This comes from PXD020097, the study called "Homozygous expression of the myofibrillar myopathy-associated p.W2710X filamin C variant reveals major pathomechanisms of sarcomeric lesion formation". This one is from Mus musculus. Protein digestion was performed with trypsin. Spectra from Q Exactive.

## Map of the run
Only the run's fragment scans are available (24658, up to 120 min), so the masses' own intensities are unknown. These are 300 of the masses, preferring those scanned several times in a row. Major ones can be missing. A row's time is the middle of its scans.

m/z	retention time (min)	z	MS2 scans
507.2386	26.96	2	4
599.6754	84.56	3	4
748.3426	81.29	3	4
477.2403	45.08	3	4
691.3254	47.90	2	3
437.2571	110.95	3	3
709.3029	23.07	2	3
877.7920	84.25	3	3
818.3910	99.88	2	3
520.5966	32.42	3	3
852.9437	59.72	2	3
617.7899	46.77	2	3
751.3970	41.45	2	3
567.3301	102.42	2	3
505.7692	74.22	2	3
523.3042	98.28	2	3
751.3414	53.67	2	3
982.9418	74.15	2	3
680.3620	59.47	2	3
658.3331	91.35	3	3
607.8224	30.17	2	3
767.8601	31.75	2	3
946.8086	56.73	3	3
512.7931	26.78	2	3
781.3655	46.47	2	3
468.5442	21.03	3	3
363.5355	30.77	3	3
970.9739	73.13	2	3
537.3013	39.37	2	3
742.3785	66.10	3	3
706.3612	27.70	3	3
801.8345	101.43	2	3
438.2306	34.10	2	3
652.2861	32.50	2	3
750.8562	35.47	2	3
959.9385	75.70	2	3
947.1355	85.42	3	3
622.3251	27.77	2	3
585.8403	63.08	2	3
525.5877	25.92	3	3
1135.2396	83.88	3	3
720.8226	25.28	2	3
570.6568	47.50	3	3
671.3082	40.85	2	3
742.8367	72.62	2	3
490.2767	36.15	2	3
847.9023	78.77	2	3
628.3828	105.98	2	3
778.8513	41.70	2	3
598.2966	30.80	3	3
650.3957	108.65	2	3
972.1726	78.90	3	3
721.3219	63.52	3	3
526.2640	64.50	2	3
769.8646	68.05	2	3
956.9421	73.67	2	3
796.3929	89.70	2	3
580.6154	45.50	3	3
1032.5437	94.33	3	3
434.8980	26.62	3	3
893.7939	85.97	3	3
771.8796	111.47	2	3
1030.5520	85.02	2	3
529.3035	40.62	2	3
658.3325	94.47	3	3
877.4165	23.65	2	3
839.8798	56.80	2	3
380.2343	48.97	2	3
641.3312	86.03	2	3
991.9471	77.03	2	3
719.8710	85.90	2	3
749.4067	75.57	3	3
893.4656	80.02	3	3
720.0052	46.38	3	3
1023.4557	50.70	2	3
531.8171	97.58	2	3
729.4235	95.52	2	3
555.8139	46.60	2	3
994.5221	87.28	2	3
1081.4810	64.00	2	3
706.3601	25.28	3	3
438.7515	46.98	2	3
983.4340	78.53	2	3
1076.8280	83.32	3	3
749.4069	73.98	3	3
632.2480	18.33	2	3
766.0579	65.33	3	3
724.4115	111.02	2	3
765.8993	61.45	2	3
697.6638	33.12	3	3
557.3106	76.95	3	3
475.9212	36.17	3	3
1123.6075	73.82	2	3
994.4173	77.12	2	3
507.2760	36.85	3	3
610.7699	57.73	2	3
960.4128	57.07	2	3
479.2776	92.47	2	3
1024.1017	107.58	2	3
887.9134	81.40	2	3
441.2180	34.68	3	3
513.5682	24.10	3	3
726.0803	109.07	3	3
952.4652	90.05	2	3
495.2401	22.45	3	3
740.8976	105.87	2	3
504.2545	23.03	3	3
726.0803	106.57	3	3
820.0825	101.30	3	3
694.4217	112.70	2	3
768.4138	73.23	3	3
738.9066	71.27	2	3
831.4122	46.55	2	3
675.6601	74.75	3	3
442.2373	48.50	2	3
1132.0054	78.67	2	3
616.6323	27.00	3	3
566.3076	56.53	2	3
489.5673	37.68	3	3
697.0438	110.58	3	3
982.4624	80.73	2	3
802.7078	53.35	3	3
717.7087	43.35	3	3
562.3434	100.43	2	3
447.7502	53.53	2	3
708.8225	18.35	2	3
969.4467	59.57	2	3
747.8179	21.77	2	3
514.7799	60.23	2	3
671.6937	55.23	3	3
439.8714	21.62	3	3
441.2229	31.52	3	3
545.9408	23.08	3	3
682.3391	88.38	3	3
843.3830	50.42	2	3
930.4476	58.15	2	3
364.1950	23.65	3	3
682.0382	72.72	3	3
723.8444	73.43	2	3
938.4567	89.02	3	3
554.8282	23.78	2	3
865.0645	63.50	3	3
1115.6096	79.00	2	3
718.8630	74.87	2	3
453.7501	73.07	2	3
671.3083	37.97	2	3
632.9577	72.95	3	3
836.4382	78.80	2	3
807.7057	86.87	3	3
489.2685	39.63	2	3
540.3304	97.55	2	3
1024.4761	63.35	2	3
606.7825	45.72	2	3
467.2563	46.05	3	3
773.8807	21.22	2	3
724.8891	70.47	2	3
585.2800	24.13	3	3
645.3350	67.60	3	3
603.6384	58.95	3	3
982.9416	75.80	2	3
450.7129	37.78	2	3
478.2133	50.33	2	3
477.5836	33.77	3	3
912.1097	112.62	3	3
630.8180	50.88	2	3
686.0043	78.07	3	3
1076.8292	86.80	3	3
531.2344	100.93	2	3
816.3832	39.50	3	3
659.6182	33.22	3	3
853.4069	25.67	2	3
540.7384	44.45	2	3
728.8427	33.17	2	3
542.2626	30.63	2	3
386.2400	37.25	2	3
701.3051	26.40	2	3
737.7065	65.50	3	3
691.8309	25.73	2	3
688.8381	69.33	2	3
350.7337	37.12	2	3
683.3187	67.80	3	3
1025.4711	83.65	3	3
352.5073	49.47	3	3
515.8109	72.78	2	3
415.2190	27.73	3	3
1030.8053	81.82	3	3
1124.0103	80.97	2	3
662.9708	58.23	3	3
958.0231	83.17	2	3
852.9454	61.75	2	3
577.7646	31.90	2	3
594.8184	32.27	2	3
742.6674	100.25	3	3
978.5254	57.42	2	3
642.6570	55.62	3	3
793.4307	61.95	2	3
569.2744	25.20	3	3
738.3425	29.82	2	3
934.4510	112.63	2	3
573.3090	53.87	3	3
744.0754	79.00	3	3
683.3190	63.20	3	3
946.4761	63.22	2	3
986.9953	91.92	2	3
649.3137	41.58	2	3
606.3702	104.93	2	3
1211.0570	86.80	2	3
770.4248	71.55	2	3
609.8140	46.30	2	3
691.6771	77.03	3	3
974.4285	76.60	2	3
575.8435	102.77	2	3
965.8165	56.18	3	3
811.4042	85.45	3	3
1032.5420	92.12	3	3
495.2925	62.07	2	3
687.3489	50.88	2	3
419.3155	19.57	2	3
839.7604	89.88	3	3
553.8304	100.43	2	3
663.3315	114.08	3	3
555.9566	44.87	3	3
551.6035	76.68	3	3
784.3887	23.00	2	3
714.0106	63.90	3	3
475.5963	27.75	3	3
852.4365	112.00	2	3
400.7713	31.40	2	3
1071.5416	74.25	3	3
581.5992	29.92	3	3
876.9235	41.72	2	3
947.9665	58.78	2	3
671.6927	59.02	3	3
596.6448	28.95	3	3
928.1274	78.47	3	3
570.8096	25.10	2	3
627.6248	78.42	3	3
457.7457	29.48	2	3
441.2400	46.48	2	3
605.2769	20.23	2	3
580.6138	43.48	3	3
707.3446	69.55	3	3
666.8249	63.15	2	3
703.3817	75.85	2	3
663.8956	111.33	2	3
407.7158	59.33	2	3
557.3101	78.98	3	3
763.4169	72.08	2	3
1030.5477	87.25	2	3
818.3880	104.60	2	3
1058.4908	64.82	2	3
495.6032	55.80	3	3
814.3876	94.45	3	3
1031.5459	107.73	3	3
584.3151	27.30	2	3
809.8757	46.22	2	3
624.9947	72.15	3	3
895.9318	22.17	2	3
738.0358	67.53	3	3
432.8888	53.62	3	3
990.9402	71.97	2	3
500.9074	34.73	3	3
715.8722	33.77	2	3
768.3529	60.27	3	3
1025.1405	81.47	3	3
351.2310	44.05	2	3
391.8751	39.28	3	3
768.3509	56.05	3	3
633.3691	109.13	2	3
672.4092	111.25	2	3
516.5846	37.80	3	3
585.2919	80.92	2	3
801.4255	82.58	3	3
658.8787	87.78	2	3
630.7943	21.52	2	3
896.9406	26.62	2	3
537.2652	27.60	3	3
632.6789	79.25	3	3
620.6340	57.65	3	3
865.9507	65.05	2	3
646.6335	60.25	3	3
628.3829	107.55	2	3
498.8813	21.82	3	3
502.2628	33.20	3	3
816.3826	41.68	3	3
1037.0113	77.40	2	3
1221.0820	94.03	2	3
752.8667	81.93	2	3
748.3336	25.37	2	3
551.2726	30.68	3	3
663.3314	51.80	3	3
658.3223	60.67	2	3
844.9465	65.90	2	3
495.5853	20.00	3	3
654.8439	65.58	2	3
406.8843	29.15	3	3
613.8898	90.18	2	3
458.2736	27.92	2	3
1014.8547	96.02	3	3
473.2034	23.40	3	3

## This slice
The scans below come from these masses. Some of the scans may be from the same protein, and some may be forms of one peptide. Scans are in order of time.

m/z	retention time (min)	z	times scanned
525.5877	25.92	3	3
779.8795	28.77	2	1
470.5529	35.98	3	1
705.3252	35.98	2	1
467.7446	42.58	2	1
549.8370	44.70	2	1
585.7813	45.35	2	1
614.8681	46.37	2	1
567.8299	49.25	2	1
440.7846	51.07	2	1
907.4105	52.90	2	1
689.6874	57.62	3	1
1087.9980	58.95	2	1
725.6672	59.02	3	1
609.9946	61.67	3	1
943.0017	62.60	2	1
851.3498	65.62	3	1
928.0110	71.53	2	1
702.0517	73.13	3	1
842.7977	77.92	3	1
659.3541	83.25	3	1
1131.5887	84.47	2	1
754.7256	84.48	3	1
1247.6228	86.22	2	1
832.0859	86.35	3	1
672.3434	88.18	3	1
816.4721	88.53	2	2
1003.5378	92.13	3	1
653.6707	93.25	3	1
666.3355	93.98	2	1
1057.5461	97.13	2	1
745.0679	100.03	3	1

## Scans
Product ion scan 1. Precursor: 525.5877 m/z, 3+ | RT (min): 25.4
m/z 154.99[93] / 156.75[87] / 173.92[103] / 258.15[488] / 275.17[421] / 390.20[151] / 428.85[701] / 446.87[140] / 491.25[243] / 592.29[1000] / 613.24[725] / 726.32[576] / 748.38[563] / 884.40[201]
Annotation: 275.17 is y2 +QK; 390.20 is y3 +D; 491.25 is y4 +T; 592.29 is y5 +T; 748.38 is y7 +GV; 613.24 is b6; 726.32 is b7 +L; 884.40 is b9 +TG; 258.15 is y2-NH3
Top hit: M(ox)AHEGALTGVTTDQK
Confidence: secure
Also possible: n/a
Protein: Titin (Ttn, A2ASS6)

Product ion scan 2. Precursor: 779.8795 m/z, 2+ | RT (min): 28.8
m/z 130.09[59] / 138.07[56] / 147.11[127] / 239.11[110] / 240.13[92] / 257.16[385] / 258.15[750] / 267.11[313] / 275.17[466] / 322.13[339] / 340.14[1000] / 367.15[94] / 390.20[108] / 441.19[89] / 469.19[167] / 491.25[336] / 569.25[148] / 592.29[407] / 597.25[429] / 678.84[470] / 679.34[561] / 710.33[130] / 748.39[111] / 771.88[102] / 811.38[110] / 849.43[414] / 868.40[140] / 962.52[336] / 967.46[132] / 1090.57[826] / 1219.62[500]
Compared with scan 1, this peptide measures about 16.00 Da lighter. Shared peaks include scan 1's y2, y3, y4, y5 and y7. Moved by the same mass: scan 1's b6 to 597.25, b7 to 710.33, b9 to 868.40.
Annotation: 147.11 is y1 +K; 275.17 is y2 +Q; 390.20 is y3 +D; 491.25 is y4 +T; 592.29 is y5 +T; 748.39 is y7 +GV; 849.43 is y8 +T; 962.52 is y9 +L; 1090.57 is y11 +GA; 1219.62 is y12 +E; 678.84 is y13^2 +H; 340.14 is b3 +MAH; 469.19 is b4 +E; 597.25 is b6 +GA; 710.33 is b7 +L; 811.38 is b8 +T; 868.40 is b9 +G; 967.46 is b10 +V; 130.09 is y1-NH3; 257.16 is y2-H2O; 258.15 is y2-NH3; 322.13 is b3-H2O; 441.19 is a4; 569.25 is a6; 239.11 is int(HE-CO); 267.11 is int(HE); 679.34 is y13^2 iso1
Top hit: MAHEGALTGVTTDQK
Confidence: secure
Also possible: n/a
Protein: Titin (Ttn, A2ASS6)

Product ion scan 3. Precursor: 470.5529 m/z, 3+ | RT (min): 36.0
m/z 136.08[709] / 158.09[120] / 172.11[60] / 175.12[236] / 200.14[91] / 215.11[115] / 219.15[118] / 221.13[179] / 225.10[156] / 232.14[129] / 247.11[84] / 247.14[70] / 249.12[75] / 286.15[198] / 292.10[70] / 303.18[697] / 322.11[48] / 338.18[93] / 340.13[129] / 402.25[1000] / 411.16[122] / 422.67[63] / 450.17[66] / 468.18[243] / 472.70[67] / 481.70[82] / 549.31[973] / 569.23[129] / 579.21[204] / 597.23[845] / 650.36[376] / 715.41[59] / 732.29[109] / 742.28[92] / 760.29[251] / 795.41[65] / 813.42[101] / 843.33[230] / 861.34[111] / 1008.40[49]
Annotation: 175.12 is y1 +R; 232.14 is y2 +G; 303.18 is y3 +A; 402.25 is y4 +V; 549.31 is y5 +F; 650.36 is y6 +T; 813.42 is y7 +Y; 225.10 is b2 +HS; 340.13 is b3 +D; 411.16 is b4 +A; 468.18 is b5 +G; 597.23 is b6 +E; 760.29 is b7 +Y; 861.34 is b8 +T; 1008.40 is b9 +F; 158.09 is y1-NH3; 215.11 is y2-NH3; 286.15 is y3-NH3; 795.41 is y7-H2O; 322.11 is b3-H2O; 450.17 is b5-H2O; 579.21 is b6-H2O; 742.28 is b7-H2O; 843.33 is b8-H2O; 569.23 is a6; 732.29 is a7; 219.15 is int(FV-CO); 221.13 is int(TF-CO); 247.14 is int(FV); 249.12 is int(TF); 136.08 is Imm-Y
Top hit: HSDAGEYTFVAGR
Confidence: secure
Also possible: n/a
Protein: Titin (Ttn, A2ASS6)

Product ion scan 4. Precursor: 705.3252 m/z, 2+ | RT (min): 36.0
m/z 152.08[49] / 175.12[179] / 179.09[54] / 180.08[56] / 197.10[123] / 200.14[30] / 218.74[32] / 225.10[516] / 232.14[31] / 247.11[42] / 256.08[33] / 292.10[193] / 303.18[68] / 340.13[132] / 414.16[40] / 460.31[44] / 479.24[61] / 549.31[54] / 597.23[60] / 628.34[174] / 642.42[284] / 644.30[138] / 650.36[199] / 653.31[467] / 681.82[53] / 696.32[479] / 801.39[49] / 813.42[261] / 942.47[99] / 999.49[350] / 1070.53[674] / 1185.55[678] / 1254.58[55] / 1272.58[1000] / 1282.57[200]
The same neutral mass as scan 3, at another charge and at about the same time. Shared peaks include that scan's b3, b6, y1, y2, y3, y5, y6 and y7.
Annotation: 175.12 is y1 +R; 232.14 is y2 +G; 303.18 is y3 +A; 549.31 is y5 +FV; 650.36 is y6 +T; 813.42 is y7 +Y; 942.47 is y8 +E; 999.49 is y9 +G; 1070.53 is y10 +A; 1185.55 is y11 +D; 1272.58 is y12 +S; 225.10 is b2 +HS; 340.13 is b3 +D; 597.23 is b6 +AGE; 1254.58 is y12-H2O; 197.10 is a2; 696.32 is p-H2O^2
Top hit: HSDAGEYTFVAGR
Confidence: secure
Also possible: n/a
Protein: Titin (Ttn, A2ASS6)

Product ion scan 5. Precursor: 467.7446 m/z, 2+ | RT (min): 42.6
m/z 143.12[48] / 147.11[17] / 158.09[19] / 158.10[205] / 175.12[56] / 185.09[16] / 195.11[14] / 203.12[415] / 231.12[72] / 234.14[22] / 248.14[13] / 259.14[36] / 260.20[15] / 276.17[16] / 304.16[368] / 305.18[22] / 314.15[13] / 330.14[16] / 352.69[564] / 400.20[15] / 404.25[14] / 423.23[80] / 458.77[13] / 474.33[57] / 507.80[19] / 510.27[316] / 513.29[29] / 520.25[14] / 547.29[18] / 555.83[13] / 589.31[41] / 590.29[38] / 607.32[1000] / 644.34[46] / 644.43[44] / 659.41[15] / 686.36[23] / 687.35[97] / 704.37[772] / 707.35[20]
Annotation: 175.12 is y1 +R; 276.17 is y2 +T; 423.23 is y3 +F; 510.27 is y4 +S; 607.32 is y5 +P; 304.16 is y5^2; 704.37 is y6 +P; 352.69 is y6^2; 231.12 is b2 +MV; 158.09 is y1-NH3; 259.14 is y2-NH3; 589.31 is y5-H2O; 590.29 is y5-NH3; 686.36 is y6-H2O; 687.35 is y6-NH3; 203.12 is a2; 185.09 is int(PS); 195.11 is int(PP)
Top hit: MVPPSFTR
Confidence: secure
Also possible: n/a
Protein: Titin (Ttn, A2ASS6)

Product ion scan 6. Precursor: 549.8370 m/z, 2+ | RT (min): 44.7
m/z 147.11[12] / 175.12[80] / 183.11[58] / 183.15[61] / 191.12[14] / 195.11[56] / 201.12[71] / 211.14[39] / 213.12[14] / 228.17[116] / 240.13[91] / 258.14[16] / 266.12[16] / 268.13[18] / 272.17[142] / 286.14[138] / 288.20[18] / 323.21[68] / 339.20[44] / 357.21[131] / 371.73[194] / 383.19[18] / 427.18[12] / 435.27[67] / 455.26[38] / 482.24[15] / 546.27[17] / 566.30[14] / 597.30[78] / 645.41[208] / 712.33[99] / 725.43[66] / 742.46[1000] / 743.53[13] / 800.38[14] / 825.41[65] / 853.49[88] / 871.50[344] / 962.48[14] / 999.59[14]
Annotation: 175.12 is y1 +R; 288.20 is y2 +I; 435.27 is y3 +F; 645.41 is y5 +PI; 323.21 is y5^2; 742.46 is y6 +P; 371.73 is y6^2; 871.50 is y7 +E; 999.59 is y8 +K; 228.17 is b2 +VK; 357.21 is b3 +E; 725.43 is y6-NH3; 853.49 is y7-H2O; 211.14 is b2-NH3; 339.20 is b3-H2O; 195.11 is int(PP); 240.13 is int(KE-H2O); 258.14 is int(KE); 455.26 is int(PPIF)
Top hit: VKEPPIFIR
Confidence: secure
Also possible: n/a
Protein: Titin (Ttn, A2ASS6)

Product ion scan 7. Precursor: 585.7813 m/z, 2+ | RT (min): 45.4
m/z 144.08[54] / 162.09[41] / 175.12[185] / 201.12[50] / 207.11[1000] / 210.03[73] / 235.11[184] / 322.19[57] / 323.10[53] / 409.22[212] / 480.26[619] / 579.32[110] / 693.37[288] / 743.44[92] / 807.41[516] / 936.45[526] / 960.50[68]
Annotation: 175.12 is y1 +R; 322.19 is y2 +F; 409.22 is y3 +S; 480.26 is y4 +A; 579.32 is y5 +V; 693.37 is y6 +N; 807.41 is y7 +N; 936.45 is y8 +E; 235.11 is b2 +SF; 207.11 is a2
Top hit: SFENNVASFR
Confidence: secure
Also possible: n/a
Protein: Titin (Ttn, A2ASS6)

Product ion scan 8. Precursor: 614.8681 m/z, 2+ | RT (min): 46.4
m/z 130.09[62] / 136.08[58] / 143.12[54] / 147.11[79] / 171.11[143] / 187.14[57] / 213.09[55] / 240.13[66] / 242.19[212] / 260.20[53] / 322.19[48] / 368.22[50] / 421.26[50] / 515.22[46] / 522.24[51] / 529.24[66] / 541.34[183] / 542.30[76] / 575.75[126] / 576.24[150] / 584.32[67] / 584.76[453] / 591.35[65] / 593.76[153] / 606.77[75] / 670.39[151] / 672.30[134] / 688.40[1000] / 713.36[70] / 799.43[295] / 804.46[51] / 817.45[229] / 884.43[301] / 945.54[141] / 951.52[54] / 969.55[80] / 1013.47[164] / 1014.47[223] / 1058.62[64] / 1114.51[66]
Annotation: 147.11 is y1 +K; 260.20 is y2 +I; 591.35 is y5 +PSF; 688.40 is y6 +P; 817.45 is y7 +E; 945.54 is y8 +K; 1058.62 is y9 +L; 171.11 is b2 +VA; 541.34 is b5 +LKE; 368.22 is b7^2 +PP; 969.55 is b9 +SF; 130.09 is y1-NH3; 242.19 is y2-H2O; 670.39 is y6-H2O; 799.43 is y7-H2O; 804.46 is b8-H2O; 951.52 is b9-H2O; 143.12 is a2; 542.30 is int(PPSFI)
Top hit: VALKEPPSFIK
Confidence: secure
Also possible: n/a
Protein: Titin (Ttn, A2ASS6)
Further peaks fit a co-eluting peptide: LTEGNEYVFR (2+, m/z 614.30): 322.19 is y2; 421.26 is y3; 584.32 is y4; 713.36 is y5; 884.43 is y7; 1013.47 is y8

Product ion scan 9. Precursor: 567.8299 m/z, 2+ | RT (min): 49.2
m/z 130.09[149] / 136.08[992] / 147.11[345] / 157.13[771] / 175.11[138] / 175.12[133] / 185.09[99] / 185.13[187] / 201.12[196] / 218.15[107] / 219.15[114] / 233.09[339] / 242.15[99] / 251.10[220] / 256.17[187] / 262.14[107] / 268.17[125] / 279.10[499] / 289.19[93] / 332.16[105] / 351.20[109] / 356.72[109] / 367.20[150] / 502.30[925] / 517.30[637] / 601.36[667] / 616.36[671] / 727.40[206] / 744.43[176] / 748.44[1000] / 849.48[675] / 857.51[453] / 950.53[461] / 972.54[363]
Annotation: 147.11 is y1 +K; 218.15 is y2 +A; 289.19 is y3 +A; 502.30 is y5 +GK(fo); 601.36 is y6 +V; 748.44 is y7 +F; 849.48 is y8 +T; 950.53 is y9 +T; 185.13 is b2 +AL; 130.09 is y1-NH3; 201.12 is y2-NH3; 268.17 is b3-H2O; 157.13 is a2
Top hit: ALTTFVGK(fo)AAK
Confidence: probable
Also possible: n/a
Protein: Titin (Ttn, A2ASS6)

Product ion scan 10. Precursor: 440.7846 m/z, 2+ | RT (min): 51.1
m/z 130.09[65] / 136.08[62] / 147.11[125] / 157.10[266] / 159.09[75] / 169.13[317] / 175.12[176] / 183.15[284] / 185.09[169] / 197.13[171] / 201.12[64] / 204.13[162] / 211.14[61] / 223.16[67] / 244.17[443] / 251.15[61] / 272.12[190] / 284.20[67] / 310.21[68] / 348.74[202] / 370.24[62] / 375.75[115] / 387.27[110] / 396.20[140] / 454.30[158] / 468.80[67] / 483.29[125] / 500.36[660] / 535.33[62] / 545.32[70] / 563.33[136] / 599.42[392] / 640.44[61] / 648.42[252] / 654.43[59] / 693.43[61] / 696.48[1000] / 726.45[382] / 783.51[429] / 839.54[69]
Annotation: 175.12 is y1 +R; 387.27 is y3 +VL; 500.36 is y4 +L; 599.42 is y5 +V; 696.48 is y6 +P; 348.74 is y6^2; 783.51 is y7 +S; 185.09 is b2 +PS; 370.24 is y3-NH3; 157.10 is a2; 169.13 is int(PV-CO); 197.13 is int(PV); 310.21 is int(PVL)
Top hit: PSPVLVLR
Confidence: secure
Also possible: n/a
Protein: Titin (Ttn, A2ASS6)

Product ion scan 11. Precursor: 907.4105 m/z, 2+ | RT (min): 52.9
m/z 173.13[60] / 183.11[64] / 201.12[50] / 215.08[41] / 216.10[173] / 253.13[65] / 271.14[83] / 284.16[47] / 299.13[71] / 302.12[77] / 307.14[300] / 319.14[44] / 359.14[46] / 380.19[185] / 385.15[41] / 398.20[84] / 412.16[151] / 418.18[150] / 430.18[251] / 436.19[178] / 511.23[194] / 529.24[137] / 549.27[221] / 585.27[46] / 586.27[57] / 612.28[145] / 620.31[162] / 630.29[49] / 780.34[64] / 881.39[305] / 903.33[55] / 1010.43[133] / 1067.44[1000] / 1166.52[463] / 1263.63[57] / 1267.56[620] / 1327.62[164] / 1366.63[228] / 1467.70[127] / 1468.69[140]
Annotation: 307.14 is y2 +C(cam)K; 436.19 is y3 +E; 549.27 is y4 +L; 620.31 is y5 +A; 780.34 is y6 +C(cam); 881.39 is y7 +T; 1010.43 is y8 +E; 1067.44 is y9 +G; 1166.52 is y10 +V; 1267.56 is y11 +T; 1366.63 is y12 +V; 216.10 is b3 +AGS; 418.18 is y3-H2O; 430.18 is b5-H2O; 529.24 is b6-H2O; 630.29 is b7-H2O; 173.13 is int(TV-CO); 183.11 is int(TV-H2O); 201.12 is int(TV)
Top hit: AGSMTVTVGETC(cam)ALEC(cam)K
Confidence: secure
Also possible: n/a
Protein: Titin (Ttn, A2ASS6)

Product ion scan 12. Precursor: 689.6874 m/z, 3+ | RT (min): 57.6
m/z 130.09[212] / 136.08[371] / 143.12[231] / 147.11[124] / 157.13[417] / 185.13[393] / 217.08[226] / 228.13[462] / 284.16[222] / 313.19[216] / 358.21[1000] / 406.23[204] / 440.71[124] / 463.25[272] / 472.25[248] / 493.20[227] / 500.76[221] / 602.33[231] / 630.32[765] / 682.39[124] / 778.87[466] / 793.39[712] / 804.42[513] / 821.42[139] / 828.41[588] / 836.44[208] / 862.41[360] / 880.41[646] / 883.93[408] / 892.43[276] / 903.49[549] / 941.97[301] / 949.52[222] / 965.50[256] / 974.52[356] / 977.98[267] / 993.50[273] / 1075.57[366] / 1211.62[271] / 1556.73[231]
Annotation: 147.11 is y1 +K; 821.42 is y7; 949.52 is y8 +K; 1211.62 is y10 +FD; 1556.73 is y13 +SEE; 778.87 is y13^2; 828.41 is y14^2 +V; 892.43 is y15^2 +Q; 941.97 is y16^2 +V; 185.13 is b2 +LA; 130.09 is y1-NH3; 883.93 is y15-NH3^2; 157.13 is a2
Top hit: LAVQVSEEFDKETTLTEK
Confidence: probable
Also possible: n/a
Protein: Titin (Ttn, A2ASS6)

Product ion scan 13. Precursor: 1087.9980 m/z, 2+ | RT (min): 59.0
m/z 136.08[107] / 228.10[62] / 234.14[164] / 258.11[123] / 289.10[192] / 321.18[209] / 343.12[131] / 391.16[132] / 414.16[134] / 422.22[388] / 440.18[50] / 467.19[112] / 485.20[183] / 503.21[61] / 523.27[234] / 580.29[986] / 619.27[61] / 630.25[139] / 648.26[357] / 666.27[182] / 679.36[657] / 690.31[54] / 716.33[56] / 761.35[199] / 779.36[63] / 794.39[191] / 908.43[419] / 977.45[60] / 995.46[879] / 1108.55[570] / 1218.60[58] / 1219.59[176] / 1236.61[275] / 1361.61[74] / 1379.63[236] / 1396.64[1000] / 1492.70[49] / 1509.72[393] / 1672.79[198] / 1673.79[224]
Annotation: 234.14 is y2 +SK; 321.18 is y3 +S; 422.22 is y4 +T; 523.27 is y5 +T; 580.29 is y6 +G; 679.36 is y7 +V; 794.39 is y8 +D; 908.43 is y9 +N; 995.46 is y10 +S; 1108.55 is y11 +L; 1236.61 is y12 +Q; 1396.64 is y13 +C(cam); 1509.72 is y14 +I; 1672.79 is y15 +Y; 258.11 is b3 +AAD; 503.21 is b6 +SGT; 666.27 is b7 +Y; 779.36 is b8 +I; 977.45 is y10-H2O; 1218.60 is y12-H2O; 1219.59 is y12-NH3; 690.31 is y13-NH3^2; 1492.70 is y14-NH3; 485.20 is b6-H2O; 648.26 is b7-H2O; 761.35 is b8-H2O; 289.10 is int(C(cam)Q); 136.08 is Imm-Y; 1673.79 is y15 iso1
Top hit: AADSGTYIC(cam)QLSNDVGTTSSK
Confidence: secure
Also possible: n/a
Protein: Titin (Ttn, A2ASS6)

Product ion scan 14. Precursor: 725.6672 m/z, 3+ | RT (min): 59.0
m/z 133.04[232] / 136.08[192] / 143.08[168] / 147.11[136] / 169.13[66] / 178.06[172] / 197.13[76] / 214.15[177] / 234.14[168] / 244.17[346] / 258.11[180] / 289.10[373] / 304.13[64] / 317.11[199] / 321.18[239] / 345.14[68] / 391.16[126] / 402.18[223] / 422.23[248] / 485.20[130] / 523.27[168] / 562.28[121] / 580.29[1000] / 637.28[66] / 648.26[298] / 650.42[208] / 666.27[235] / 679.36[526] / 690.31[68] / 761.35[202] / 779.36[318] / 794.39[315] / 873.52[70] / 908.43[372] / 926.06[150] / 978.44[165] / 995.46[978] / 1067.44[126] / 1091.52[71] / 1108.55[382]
The same neutral mass as scan 13, in a different charge state and at about the same time. Shared peaks include scan 13's y4, y5, y6, y7, y8, y9, y10 and y11.
Annotation: 147.11 is y1 +K; 234.14 is y2 +S; 321.18 is y3 +S; 422.23 is y4 +T; 523.27 is y5 +T; 580.29 is y6 +G; 679.36 is y7 +V; 794.39 is y8 +D; 908.43 is y9 +N; 995.46 is y10 +S; 1108.55 is y11 +L; 143.08 is b2 +AA; 258.11 is b3 +D; 345.14 is b4 +S; 666.27 is b7 +GTY; 779.36 is b8 +I; 1067.44 is b10 +C(cam)Q; 562.28 is y6-H2O; 978.44 is y10-NH3; 1091.52 is y11-NH3; 690.31 is y13-NH3^2; 485.20 is b6-H2O; 648.26 is b7-H2O; 761.35 is b8-H2O; 289.10 is int(C(cam)Q); 317.11 is int(SND); 402.18 is int(IC(cam)Q); 133.04 is Imm-C(cam); 136.08 is Imm-Y
Top hit: AADSGTYIC(cam)QLSNDVGTTSSK
Confidence: secure
Also possible: n/a
Protein: Titin (Ttn, A2ASS6)

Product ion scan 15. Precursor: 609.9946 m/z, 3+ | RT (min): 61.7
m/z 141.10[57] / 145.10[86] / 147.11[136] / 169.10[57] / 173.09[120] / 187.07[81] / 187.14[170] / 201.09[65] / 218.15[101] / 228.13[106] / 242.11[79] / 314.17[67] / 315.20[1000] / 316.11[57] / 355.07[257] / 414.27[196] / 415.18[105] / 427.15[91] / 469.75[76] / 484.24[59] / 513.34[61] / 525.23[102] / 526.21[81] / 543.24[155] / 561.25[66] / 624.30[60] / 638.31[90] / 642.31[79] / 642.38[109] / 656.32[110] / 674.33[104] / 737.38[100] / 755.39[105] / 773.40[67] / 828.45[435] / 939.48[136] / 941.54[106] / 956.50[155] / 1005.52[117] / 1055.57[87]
Annotation: 147.11 is y1 +K; 218.15 is y2 +A; 315.20 is y3 +P; 414.27 is y4 +V; 513.34 is y5 +V; 642.38 is y6 +E; 828.45 is y8 +GE; 956.50 is y9 +Q; 1055.57 is y10 +V; 173.09 is b2 +AT; 561.25 is b6; 674.33 is b7 +L; 773.40 is b8 +V; 939.48 is y9-NH3; 469.75 is y9-H2O^2; 242.11 is b3-H2O; 543.24 is b6-H2O; 656.32 is b7-H2O; 755.39 is b8-H2O; 145.10 is a2; 141.10 is int(PA-CO); 169.10 is int(PA); 187.07 is int(GE); 201.09 is int(AE); 228.13 is int(VQ); 314.17 is int(AEL); 316.11 is int(GEE); 415.18 is int(GEEV)
Top hit: ATSTAELVVQGEEVVPAK
Confidence: secure
Also possible: n/a
Protein: Titin (Ttn, A2ASS6)

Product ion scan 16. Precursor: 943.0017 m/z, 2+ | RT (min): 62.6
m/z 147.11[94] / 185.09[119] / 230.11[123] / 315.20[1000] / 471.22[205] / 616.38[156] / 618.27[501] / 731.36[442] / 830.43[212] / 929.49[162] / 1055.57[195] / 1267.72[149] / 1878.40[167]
Annotation: 147.11 is y1 +K; 315.20 is y3 +PA; 1055.57 is y10; 1267.72 is y12 +LV; 230.11 is b2 +(cam)-AT; 618.27 is b6; 731.36 is b7 +L; 830.43 is b8 +V; 929.49 is b9 +V; 471.22 is b5-H2O
Top hit: (cam)-ATSTAELVVQGEEVVPAK
Confidence: uncertain
Also possible: n/a
Protein: Titin (Ttn, A2ASS6), if the peptide is right

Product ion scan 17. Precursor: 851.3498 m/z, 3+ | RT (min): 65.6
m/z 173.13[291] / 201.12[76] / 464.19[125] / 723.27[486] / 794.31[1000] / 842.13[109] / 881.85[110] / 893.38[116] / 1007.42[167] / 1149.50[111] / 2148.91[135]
Annotation: 464.19 is y3 +EC(cam)R; 723.27 is y6 +GSD; 794.31 is y7 +A; 893.38 is y8 +V; 1007.42 is y9 +N; 1149.50 is y11 +AA; 201.12 is b2 +SL; 173.13 is a2
Top hit: SLDSSDMGSYTC(cam)VAANVAGSDEC(cam)R
Confidence: probable
Also possible: n/a
Protein: Titin (Ttn, A2ASS6)

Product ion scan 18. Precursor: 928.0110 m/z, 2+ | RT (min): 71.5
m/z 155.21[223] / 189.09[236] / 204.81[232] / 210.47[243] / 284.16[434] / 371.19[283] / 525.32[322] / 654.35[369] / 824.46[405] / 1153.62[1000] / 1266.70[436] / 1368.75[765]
Annotation: 525.32 is y4; 654.35 is y5 +E; 824.46 is y7 +AV; 1153.62 is y10 +TVE; 1266.70 is y11 +L; 189.09 is b2 +ST; 284.16 is b3-H2O; 371.19 is b4-H2O
Top hit: STISVTLTVEAVEHQIK
Confidence: probable
Also possible: n/a
Protein: Titin (Ttn, A2ASS6)

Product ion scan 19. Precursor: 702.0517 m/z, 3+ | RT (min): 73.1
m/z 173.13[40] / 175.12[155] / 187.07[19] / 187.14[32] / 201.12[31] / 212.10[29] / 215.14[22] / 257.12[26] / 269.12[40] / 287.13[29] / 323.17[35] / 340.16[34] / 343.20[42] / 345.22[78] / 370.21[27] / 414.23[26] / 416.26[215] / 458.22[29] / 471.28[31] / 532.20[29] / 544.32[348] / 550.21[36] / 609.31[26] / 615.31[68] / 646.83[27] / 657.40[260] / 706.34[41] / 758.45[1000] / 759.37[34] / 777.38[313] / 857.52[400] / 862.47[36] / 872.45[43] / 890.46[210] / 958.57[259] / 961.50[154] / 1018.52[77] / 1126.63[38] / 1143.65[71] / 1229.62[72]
Annotation: 175.12 is y1 +R; 345.22 is y3 +AV; 416.26 is y4 +A; 544.32 is y5 +Q; 657.40 is y6 +L; 758.45 is y7 +T; 857.52 is y8 +V; 958.57 is y9 +T; 1143.65 is y11 +GQ; 343.20 is b3 +KVD; 458.22 is b4 +D; 706.34 is b6 +FT; 777.38 is b7 +A; 890.46 is b8 +L; 961.50 is b9 +A; 1018.52 is b10 +G; 759.37 is b7-H2O; 872.45 is b8-H2O; 1229.62 is b12-H2O; 615.31 is b12-H2O^2; 862.47 is a8; 173.13 is int(TV-CO); 187.14 is int(TL-CO); 201.12 is int(TV); 215.14 is int(TL); 257.12 is int(AGQ); 269.12 is int(GQT-H2O); 287.13 is int(GQT); 370.21 is int(LAGQ); 414.23 is int(TLQA)
Top hit: KVDDFTALAGQTVTLQAAVR
Confidence: secure
Also possible: n/a
Protein: Titin (Ttn, A2ASS6)

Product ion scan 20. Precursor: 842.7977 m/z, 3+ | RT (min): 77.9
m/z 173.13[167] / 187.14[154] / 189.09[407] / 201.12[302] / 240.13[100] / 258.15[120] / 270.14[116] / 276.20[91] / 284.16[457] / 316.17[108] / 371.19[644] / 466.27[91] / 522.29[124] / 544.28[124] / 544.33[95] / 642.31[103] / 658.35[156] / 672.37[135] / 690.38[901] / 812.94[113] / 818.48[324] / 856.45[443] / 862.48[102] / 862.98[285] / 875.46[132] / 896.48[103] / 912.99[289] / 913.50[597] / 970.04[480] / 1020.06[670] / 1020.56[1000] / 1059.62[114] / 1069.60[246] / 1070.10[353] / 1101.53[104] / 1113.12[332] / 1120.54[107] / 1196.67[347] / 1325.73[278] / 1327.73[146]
Relative to scan 18, the neutral mass is about 671.36 Da heavier. The peaks in common include that scan's b2. Shifted by that mass: that scan's y4 to 1196.67 (y10 here), y5 to 1325.73 (y11 here).
Annotation: 522.29 is y4; 690.38 is y6 +PA; 818.48 is y7 +K; 1059.62 is y9 +QI; 1196.67 is y10 +H; 1325.73 is y11 +E; 812.94 is y14^2 +EAV; 862.48 is y15^2 +V; 912.99 is y16^2 +T; 1020.06 is y18^2 +TL; 1069.60 is y19^2 +V; 1113.12 is y20^2 +S; 189.09 is b2 +ST; 258.15 is y2-H2O; 672.37 is y6-H2O; 284.16 is b3-H2O; 371.19 is b4-H2O; 173.13 is int(IS-CO); 201.12 is int(IS); 316.17 is int(PAF); 544.28 is int(PAFVE); 913.50 is y16^2 iso1; 1020.56 is y18^2 iso1; 1070.10 is y19^2 iso1
Top hit: STISVTLTVEAVEHQIKPAFVEK
Confidence: secure
Also possible: n/a
Protein: Titin (Ttn, A2ASS6)

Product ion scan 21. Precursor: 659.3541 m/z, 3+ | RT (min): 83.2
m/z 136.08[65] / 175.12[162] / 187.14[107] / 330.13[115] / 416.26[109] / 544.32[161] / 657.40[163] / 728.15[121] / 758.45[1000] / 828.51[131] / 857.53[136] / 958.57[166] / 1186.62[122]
Compared with scan 19, this peptide measures about 128.09 Da lighter. Shared peaks include that scan's y1, y4, y5, y6, y7, y8 and y9. Shifted by that mass: that scan's b4 to 330.13 (b3 here).
Annotation: 175.12 is y1 +R; 416.26 is y4 +AAV; 544.32 is y5 +Q; 657.40 is y6 +L; 758.45 is y7 +T; 857.53 is y8 +V; 958.57 is y9 +T; 330.13 is b3 +VDD
Top hit: VDDFTALAGQTVTLQAAVR
Confidence: probable
Also possible: n/a
Protein: Titin (Ttn, A2ASS6)

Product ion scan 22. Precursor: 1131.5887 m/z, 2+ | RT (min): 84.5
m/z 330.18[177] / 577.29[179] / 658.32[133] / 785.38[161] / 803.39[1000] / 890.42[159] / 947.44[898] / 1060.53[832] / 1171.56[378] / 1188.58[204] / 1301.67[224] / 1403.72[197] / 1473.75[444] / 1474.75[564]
Annotation: 577.29 is y6; 803.39 is y8 +PE; 890.42 is y9 +S; 947.44 is y10 +G; 1060.53 is y11 +L; 1188.58 is y12 +Q; 1301.67 is y13 +L; 1473.75 is y15 +AT; 785.38 is y8-H2O; 1171.56 is y12-NH3; 330.18 is b3-H2O; 658.32 is b6-H2O; 1474.75 is y15 iso1
Top hit: ISFVDNIATLQLGSPEASQSGK
Confidence: probable
Also possible: n/a
Protein: Titin (Ttn, A2ASS6)

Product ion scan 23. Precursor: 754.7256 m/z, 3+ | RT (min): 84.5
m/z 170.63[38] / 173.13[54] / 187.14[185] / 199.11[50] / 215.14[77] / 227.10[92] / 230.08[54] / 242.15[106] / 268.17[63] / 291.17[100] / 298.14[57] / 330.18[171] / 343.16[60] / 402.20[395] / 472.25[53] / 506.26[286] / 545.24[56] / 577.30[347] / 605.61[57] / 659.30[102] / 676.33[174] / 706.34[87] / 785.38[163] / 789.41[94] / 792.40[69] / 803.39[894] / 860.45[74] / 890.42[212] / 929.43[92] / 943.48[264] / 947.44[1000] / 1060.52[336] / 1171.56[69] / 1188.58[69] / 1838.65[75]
The same neutral mass as scan 22, at another charge and at about the same time. Shared peaks include scan 22's y6, y8, y9, y10, y11 and y12.
Annotation: 291.17 is y3 +SGK; 506.26 is y5 +SQ; 577.30 is y6 +A; 706.34 is y7 +E; 803.39 is y8 +P; 402.20 is y8^2; 890.42 is y9 +S; 947.44 is y10 +G; 1060.52 is y11 +L; 1188.58 is y12 +Q; 676.33 is b6; 789.41 is b7 +I; 860.45 is b8 +A; 785.38 is y8-H2O; 929.43 is y10-H2O; 1171.56 is y12-NH3; 330.18 is b3-H2O; 659.30 is b6-NH3; 943.48 is b9-H2O; 173.13 is a2; 187.14 is int(TL-CO); 199.11 is int(PE-CO); 215.14 is int(TL); 227.10 is int(PE); 230.08 is int(DN); 242.15 is int(LQ); 298.14 is int(PEA); 343.16 is int(DNI)
Top hit: ISFVDNIATLQLGSPEASQSGK
Confidence: secure
Also possible: n/a
Protein: Titin (Ttn, A2ASS6)

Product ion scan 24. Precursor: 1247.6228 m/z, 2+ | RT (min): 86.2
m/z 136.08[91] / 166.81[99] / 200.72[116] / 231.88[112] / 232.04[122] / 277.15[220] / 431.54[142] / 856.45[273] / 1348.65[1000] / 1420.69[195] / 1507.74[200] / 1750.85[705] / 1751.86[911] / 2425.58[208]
Annotation: 856.45 is y8; 1348.65 is y12; 1750.85 is y16; 277.15 is b2 +LY; 1507.74 is b14; 136.08 is Imm-Y; 1751.86 is y16 iso1
Top hit: LYVEPAAPFSAPTYMPTPEAVSR
Confidence: uncertain
Also possible: n/a
Protein: Titin (Ttn, A2ASS6), if the peptide is right

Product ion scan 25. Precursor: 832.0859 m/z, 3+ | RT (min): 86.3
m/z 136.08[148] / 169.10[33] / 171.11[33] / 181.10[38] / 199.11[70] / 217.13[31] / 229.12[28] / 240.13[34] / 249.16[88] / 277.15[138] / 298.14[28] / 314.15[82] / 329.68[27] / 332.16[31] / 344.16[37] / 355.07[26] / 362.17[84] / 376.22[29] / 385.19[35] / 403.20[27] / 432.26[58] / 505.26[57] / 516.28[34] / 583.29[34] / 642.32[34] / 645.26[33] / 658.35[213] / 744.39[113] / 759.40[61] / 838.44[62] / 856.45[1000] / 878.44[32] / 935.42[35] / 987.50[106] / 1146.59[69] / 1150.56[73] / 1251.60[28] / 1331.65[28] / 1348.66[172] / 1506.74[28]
Annotation: 432.26 is y4; 658.35 is y6 +PE; 329.68 is y6^2; 759.40 is y7 +T; 856.45 is y8 +P; 987.50 is y9 +M; 1150.56 is y10 +Y; 1251.60 is y11 +T; 1348.66 is y12 +P; 1506.74 is y14 +SA; 277.15 is b2 +LY; 376.22 is b3 +V; 505.26 is b4 +E; 744.39 is b7 +PAA; 1146.59 is b11; 838.44 is y8-H2O; 249.16 is a2; 169.10 is int(PA); 171.11 is int(AV); 181.10 is int(PT-H2O); 199.11 is int(PT); 229.12 is int(VE); 240.13 is int(PAA); 298.14 is int(EPA); 314.15 is int(PFS-H2O); 332.16 is int(PFS); 344.16 is int(PTY-H2O); 362.17 is int(PTY); 403.20 is int(APFS); 136.08 is Imm-Y
Top hit: LYVEPAAPFSAPTYMPTPEAVSR
Confidence: secure
Also possible: n/a
Protein: Titin (Ttn, A2ASS6)

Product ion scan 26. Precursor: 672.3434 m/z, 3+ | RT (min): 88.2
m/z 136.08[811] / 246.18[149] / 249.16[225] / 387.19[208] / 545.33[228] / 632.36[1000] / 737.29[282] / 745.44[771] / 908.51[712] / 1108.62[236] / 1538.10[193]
Annotation: 246.18 is y2 +VK; 545.33 is y5 +GIE; 632.36 is y6 +S; 745.44 is y7 +L; 908.51 is y8 +Y; 1108.62 is y10 +SL; 737.29 is b6; 387.19 is int(SGIE); 136.08 is Imm-Y
Top hit: MTFENNVASLYLSGIEVK
Confidence: probable
Also possible: n/a
Protein: Titin (Ttn, A2ASS6)

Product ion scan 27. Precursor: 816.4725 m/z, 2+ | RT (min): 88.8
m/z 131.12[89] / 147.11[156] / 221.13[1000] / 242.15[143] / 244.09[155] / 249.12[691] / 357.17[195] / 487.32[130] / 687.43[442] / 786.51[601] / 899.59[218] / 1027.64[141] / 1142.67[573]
Annotation: 147.11 is y1 +K; 487.32 is y4 +QVL; 687.43 is y6 +SL; 786.51 is y7 +V; 899.59 is y8 +L; 1027.64 is y9 +Q; 1142.67 is y10 +D; 249.12 is b2 +TF; 221.13 is a2; 242.15 is int(LQ); 244.09 is int(QD); 357.17 is int(LQD)
Top hit: TFLQDQLVSLQVLK
Confidence: secure
Also possible: n/a
Protein: Titin (Ttn, A2ASS6)

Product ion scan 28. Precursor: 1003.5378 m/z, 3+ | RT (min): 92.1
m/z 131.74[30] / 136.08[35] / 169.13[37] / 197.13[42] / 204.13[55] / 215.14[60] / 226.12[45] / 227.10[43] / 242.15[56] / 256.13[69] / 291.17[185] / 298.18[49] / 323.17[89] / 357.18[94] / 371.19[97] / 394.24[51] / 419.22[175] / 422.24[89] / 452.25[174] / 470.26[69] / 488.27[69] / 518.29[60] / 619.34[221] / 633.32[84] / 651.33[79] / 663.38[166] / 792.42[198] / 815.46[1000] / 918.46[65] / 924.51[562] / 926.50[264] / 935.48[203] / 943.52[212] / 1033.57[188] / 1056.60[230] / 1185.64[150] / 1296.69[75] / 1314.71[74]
Annotation: 204.13 is y2 +GK; 291.17 is y3 +S; 419.22 is y4 +Q; 518.29 is y5 +V; 619.34 is y6 +T; 815.46 is y8 +PV; 943.52 is y9 +Q; 1056.60 is y10 +L; 1185.64 is y11 +E; 924.51 is y17^2; 488.27 is b5; 651.33 is b6 +Y; 935.48 is b9 +VNA; 926.50 is y9-NH3; 1296.69 is y12-NH3; 256.13 is b3-H2O; 357.18 is b4-H2O; 470.26 is b5-H2O; 633.32 is b6-H2O; 918.46 is b9-NH3; 169.13 is int(PV-CO); 197.13 is int(PV); 215.14 is int(TL); 226.12 is int(PQ); 227.10 is int(PE); 242.15 is int(LQ); 298.18 is int(PVT); 323.17 is int(PPQ); 371.19 is int(LQE); 422.24 is int(PPQV); 663.38 is int(PPQVLQ); 136.08 is Imm-Y
Top hit: SSVTLYVNAPEPPQVLQELQPVTVQSGK
Confidence: probable
Also possible: n/a
Protein: Titin (Ttn, A2ASS6)

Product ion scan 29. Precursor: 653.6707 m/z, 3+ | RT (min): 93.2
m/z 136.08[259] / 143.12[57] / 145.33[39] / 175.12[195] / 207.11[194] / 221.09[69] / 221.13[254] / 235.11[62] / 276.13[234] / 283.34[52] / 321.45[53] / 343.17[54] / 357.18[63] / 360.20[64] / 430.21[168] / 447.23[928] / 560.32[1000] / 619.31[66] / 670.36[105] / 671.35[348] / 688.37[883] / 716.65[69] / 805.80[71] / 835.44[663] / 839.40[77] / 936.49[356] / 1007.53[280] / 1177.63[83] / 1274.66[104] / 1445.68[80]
Annotation: 175.12 is y1 +R; 360.20 is y3 +NA; 447.23 is y4 +S; 560.32 is y5 +I; 688.37 is y6 +Q; 835.44 is y7 +F; 936.49 is y8 +T; 1007.53 is y9 +A; 1177.63 is y11 +GL; 221.09 is b2 +YG; 839.40 is b8; 343.17 is y3-NH3; 430.21 is y4-NH3; 670.36 is y6-H2O; 671.35 is y6-NH3; 1274.66 is y12-H2O; 207.11 is int(SF-CO); 235.11 is int(SF); 276.13 is int(FQ); 357.18 is int(DGLA); 136.08 is Imm-Y
Top hit: YGISFVDGLATFQISNAR
Confidence: secure
Also possible: n/a
Protein: Titin (Ttn, A2ASS6)

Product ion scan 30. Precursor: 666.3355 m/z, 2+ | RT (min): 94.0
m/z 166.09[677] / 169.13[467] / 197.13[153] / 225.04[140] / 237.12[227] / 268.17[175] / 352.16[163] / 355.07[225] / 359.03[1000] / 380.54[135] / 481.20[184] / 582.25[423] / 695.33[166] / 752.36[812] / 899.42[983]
Annotation: 166.09 is y1 +F; 237.12 is y2 +A; 352.16 is b3 +DVH; 481.20 is b4 +E; 582.25 is b5 +T; 695.33 is b6 +L; 752.36 is b7 +G; 899.42 is b8 +F; 169.13 is int(PV-CO); 197.13 is int(PV); 268.17 is int(PVA)
Top hit: DVHETLGFPVAF
Confidence: secure
Also possible: n/a
Protein: Titin (Ttn, A2ASS6)

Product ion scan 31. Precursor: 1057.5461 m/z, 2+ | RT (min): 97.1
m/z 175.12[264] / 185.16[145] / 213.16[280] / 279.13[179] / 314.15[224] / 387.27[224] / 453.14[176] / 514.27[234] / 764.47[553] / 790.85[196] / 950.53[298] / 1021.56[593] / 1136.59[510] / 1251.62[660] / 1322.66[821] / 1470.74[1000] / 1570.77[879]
Annotation: 175.12 is y1 +R; 387.27 is y3 +VI; 764.47 is y6 +YTI; 950.53 is y8 +GE; 1021.56 is y9 +A; 1136.59 is y10 +D; 1251.62 is y11 +D; 1322.66 is y12 +A; 1570.77 is y14 +TF; 213.16 is b2 +LV; 185.16 is a2
Top hit: LVISMTFADDAGEYTIVIR
Confidence: secure
Also possible: n/a
Protein: Titin (Ttn, A2ASS6)

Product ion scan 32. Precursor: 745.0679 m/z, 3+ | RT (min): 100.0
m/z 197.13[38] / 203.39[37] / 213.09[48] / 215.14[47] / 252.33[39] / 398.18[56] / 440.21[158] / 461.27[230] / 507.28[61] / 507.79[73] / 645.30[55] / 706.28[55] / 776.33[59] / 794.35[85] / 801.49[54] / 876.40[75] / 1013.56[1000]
Annotation: 461.27 is y5; 801.49 is y8 +VQI; 1013.56 is y10 +PD; 507.28 is y10^2; 794.35 is b8; 776.33 is b8-H2O; 876.40 is b9-NH3; 197.13 is int(LT-H2O); 213.09 is int(PD); 215.14 is int(LT); 440.21 is int(PDVQ); 507.79 is y10^2 iso1
Top hit: MSFSNGVAVLTIPDVQISLGGK
Confidence: uncertain
Also possible: n/a
Protein: Titin (Ttn, A2ASS6), if the peptide is right

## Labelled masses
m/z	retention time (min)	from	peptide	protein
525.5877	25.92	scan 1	M(ox)AHEGALTGVTTDQK	Ttn
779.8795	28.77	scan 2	MAHEGALTGVTTDQK	Ttn
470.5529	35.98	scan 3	HSDAGEYTFVAGR	Ttn
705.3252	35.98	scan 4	HSDAGEYTFVAGR	Ttn
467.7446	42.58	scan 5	MVPPSFTR	Ttn
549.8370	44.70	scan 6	VKEPPIFIR	Ttn
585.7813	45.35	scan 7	SFENNVASFR	Ttn
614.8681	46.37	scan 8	VALKEPPSFIK	Ttn
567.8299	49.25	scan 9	ALTTFVGK(fo)AAK	Ttn
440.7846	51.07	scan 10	PSPVLVLR	Ttn
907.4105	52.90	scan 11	AGSMTVTVGETC(cam)ALEC(cam)K	Ttn
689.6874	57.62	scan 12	LAVQVSEEFDKETTLTEK	Ttn
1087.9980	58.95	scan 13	AADSGTYIC(cam)QLSNDVGTTSSK	Ttn
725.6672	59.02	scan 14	AADSGTYIC(cam)QLSNDVGTTSSK	Ttn
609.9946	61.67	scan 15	ATSTAELVVQGEEVVPAK	Ttn
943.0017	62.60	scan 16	(cam)-ATSTAELVVQGEEVVPAK (only a guess)	Ttn, if the peptide is right
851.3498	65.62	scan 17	SLDSSDMGSYTC(cam)VAANVAGSDEC(cam)R	Ttn
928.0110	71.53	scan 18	STISVTLTVEAVEHQIK	Ttn
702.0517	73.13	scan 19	KVDDFTALAGQTVTLQAAVR	Ttn
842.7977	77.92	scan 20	STISVTLTVEAVEHQIKPAFVEK	Ttn
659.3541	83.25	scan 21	VDDFTALAGQTVTLQAAVR	Ttn
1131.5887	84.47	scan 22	ISFVDNIATLQLGSPEASQSGK	Ttn
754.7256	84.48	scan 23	ISFVDNIATLQLGSPEASQSGK	Ttn
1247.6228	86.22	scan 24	LYVEPAAPFSAPTYMPTPEAVSR (uncertain)	Ttn, if the peptide is right
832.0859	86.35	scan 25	LYVEPAAPFSAPTYMPTPEAVSR	Ttn
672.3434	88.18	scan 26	MTFENNVASLYLSGIEVK	Ttn
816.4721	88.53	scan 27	TFLQDQLVSLQVLK	Ttn
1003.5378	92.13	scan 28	SSVTLYVNAPEPPQVLQELQPVTVQSGK	Ttn
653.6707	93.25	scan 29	YGISFVDGLATFQISNAR	Ttn
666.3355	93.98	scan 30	DVHETLGFPVAF	Ttn
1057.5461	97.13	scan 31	LVISMTFADDAGEYTIVIR	Ttn
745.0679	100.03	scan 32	MSFSNGVAVLTIPDVQISLGGK (uncertain)	Ttn, if the peptide is right

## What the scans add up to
- Scans 1, 2, 3, 4, 5, 6, 7, 8, 9, 10, 11, 12, 13, 14, 15, 17, 18, 19, 20, 21, 22, 23, 25, 26, 27, 28, 29, 30 and 31: 25 peptides of Titin (Ttn, A2ASS6). These scans cover residues 185-202, 1033-1050, 1143-1161, 1381-1403, 1545-1567, 1828-1842, 3218-3230, 3233-3260, 4447-4457, 4817-4836, 5329-5342, 5422-5439, 5720-5740, 5755-5762, 5796-5813, 5839-5847, 5930-5940, 6078-6087, 6598-6614, 6685-6692, 6749-6772, 7488-7509 and 8012-8023 of its 35213 residues. Scans 16, 24 and 32 may belong here too.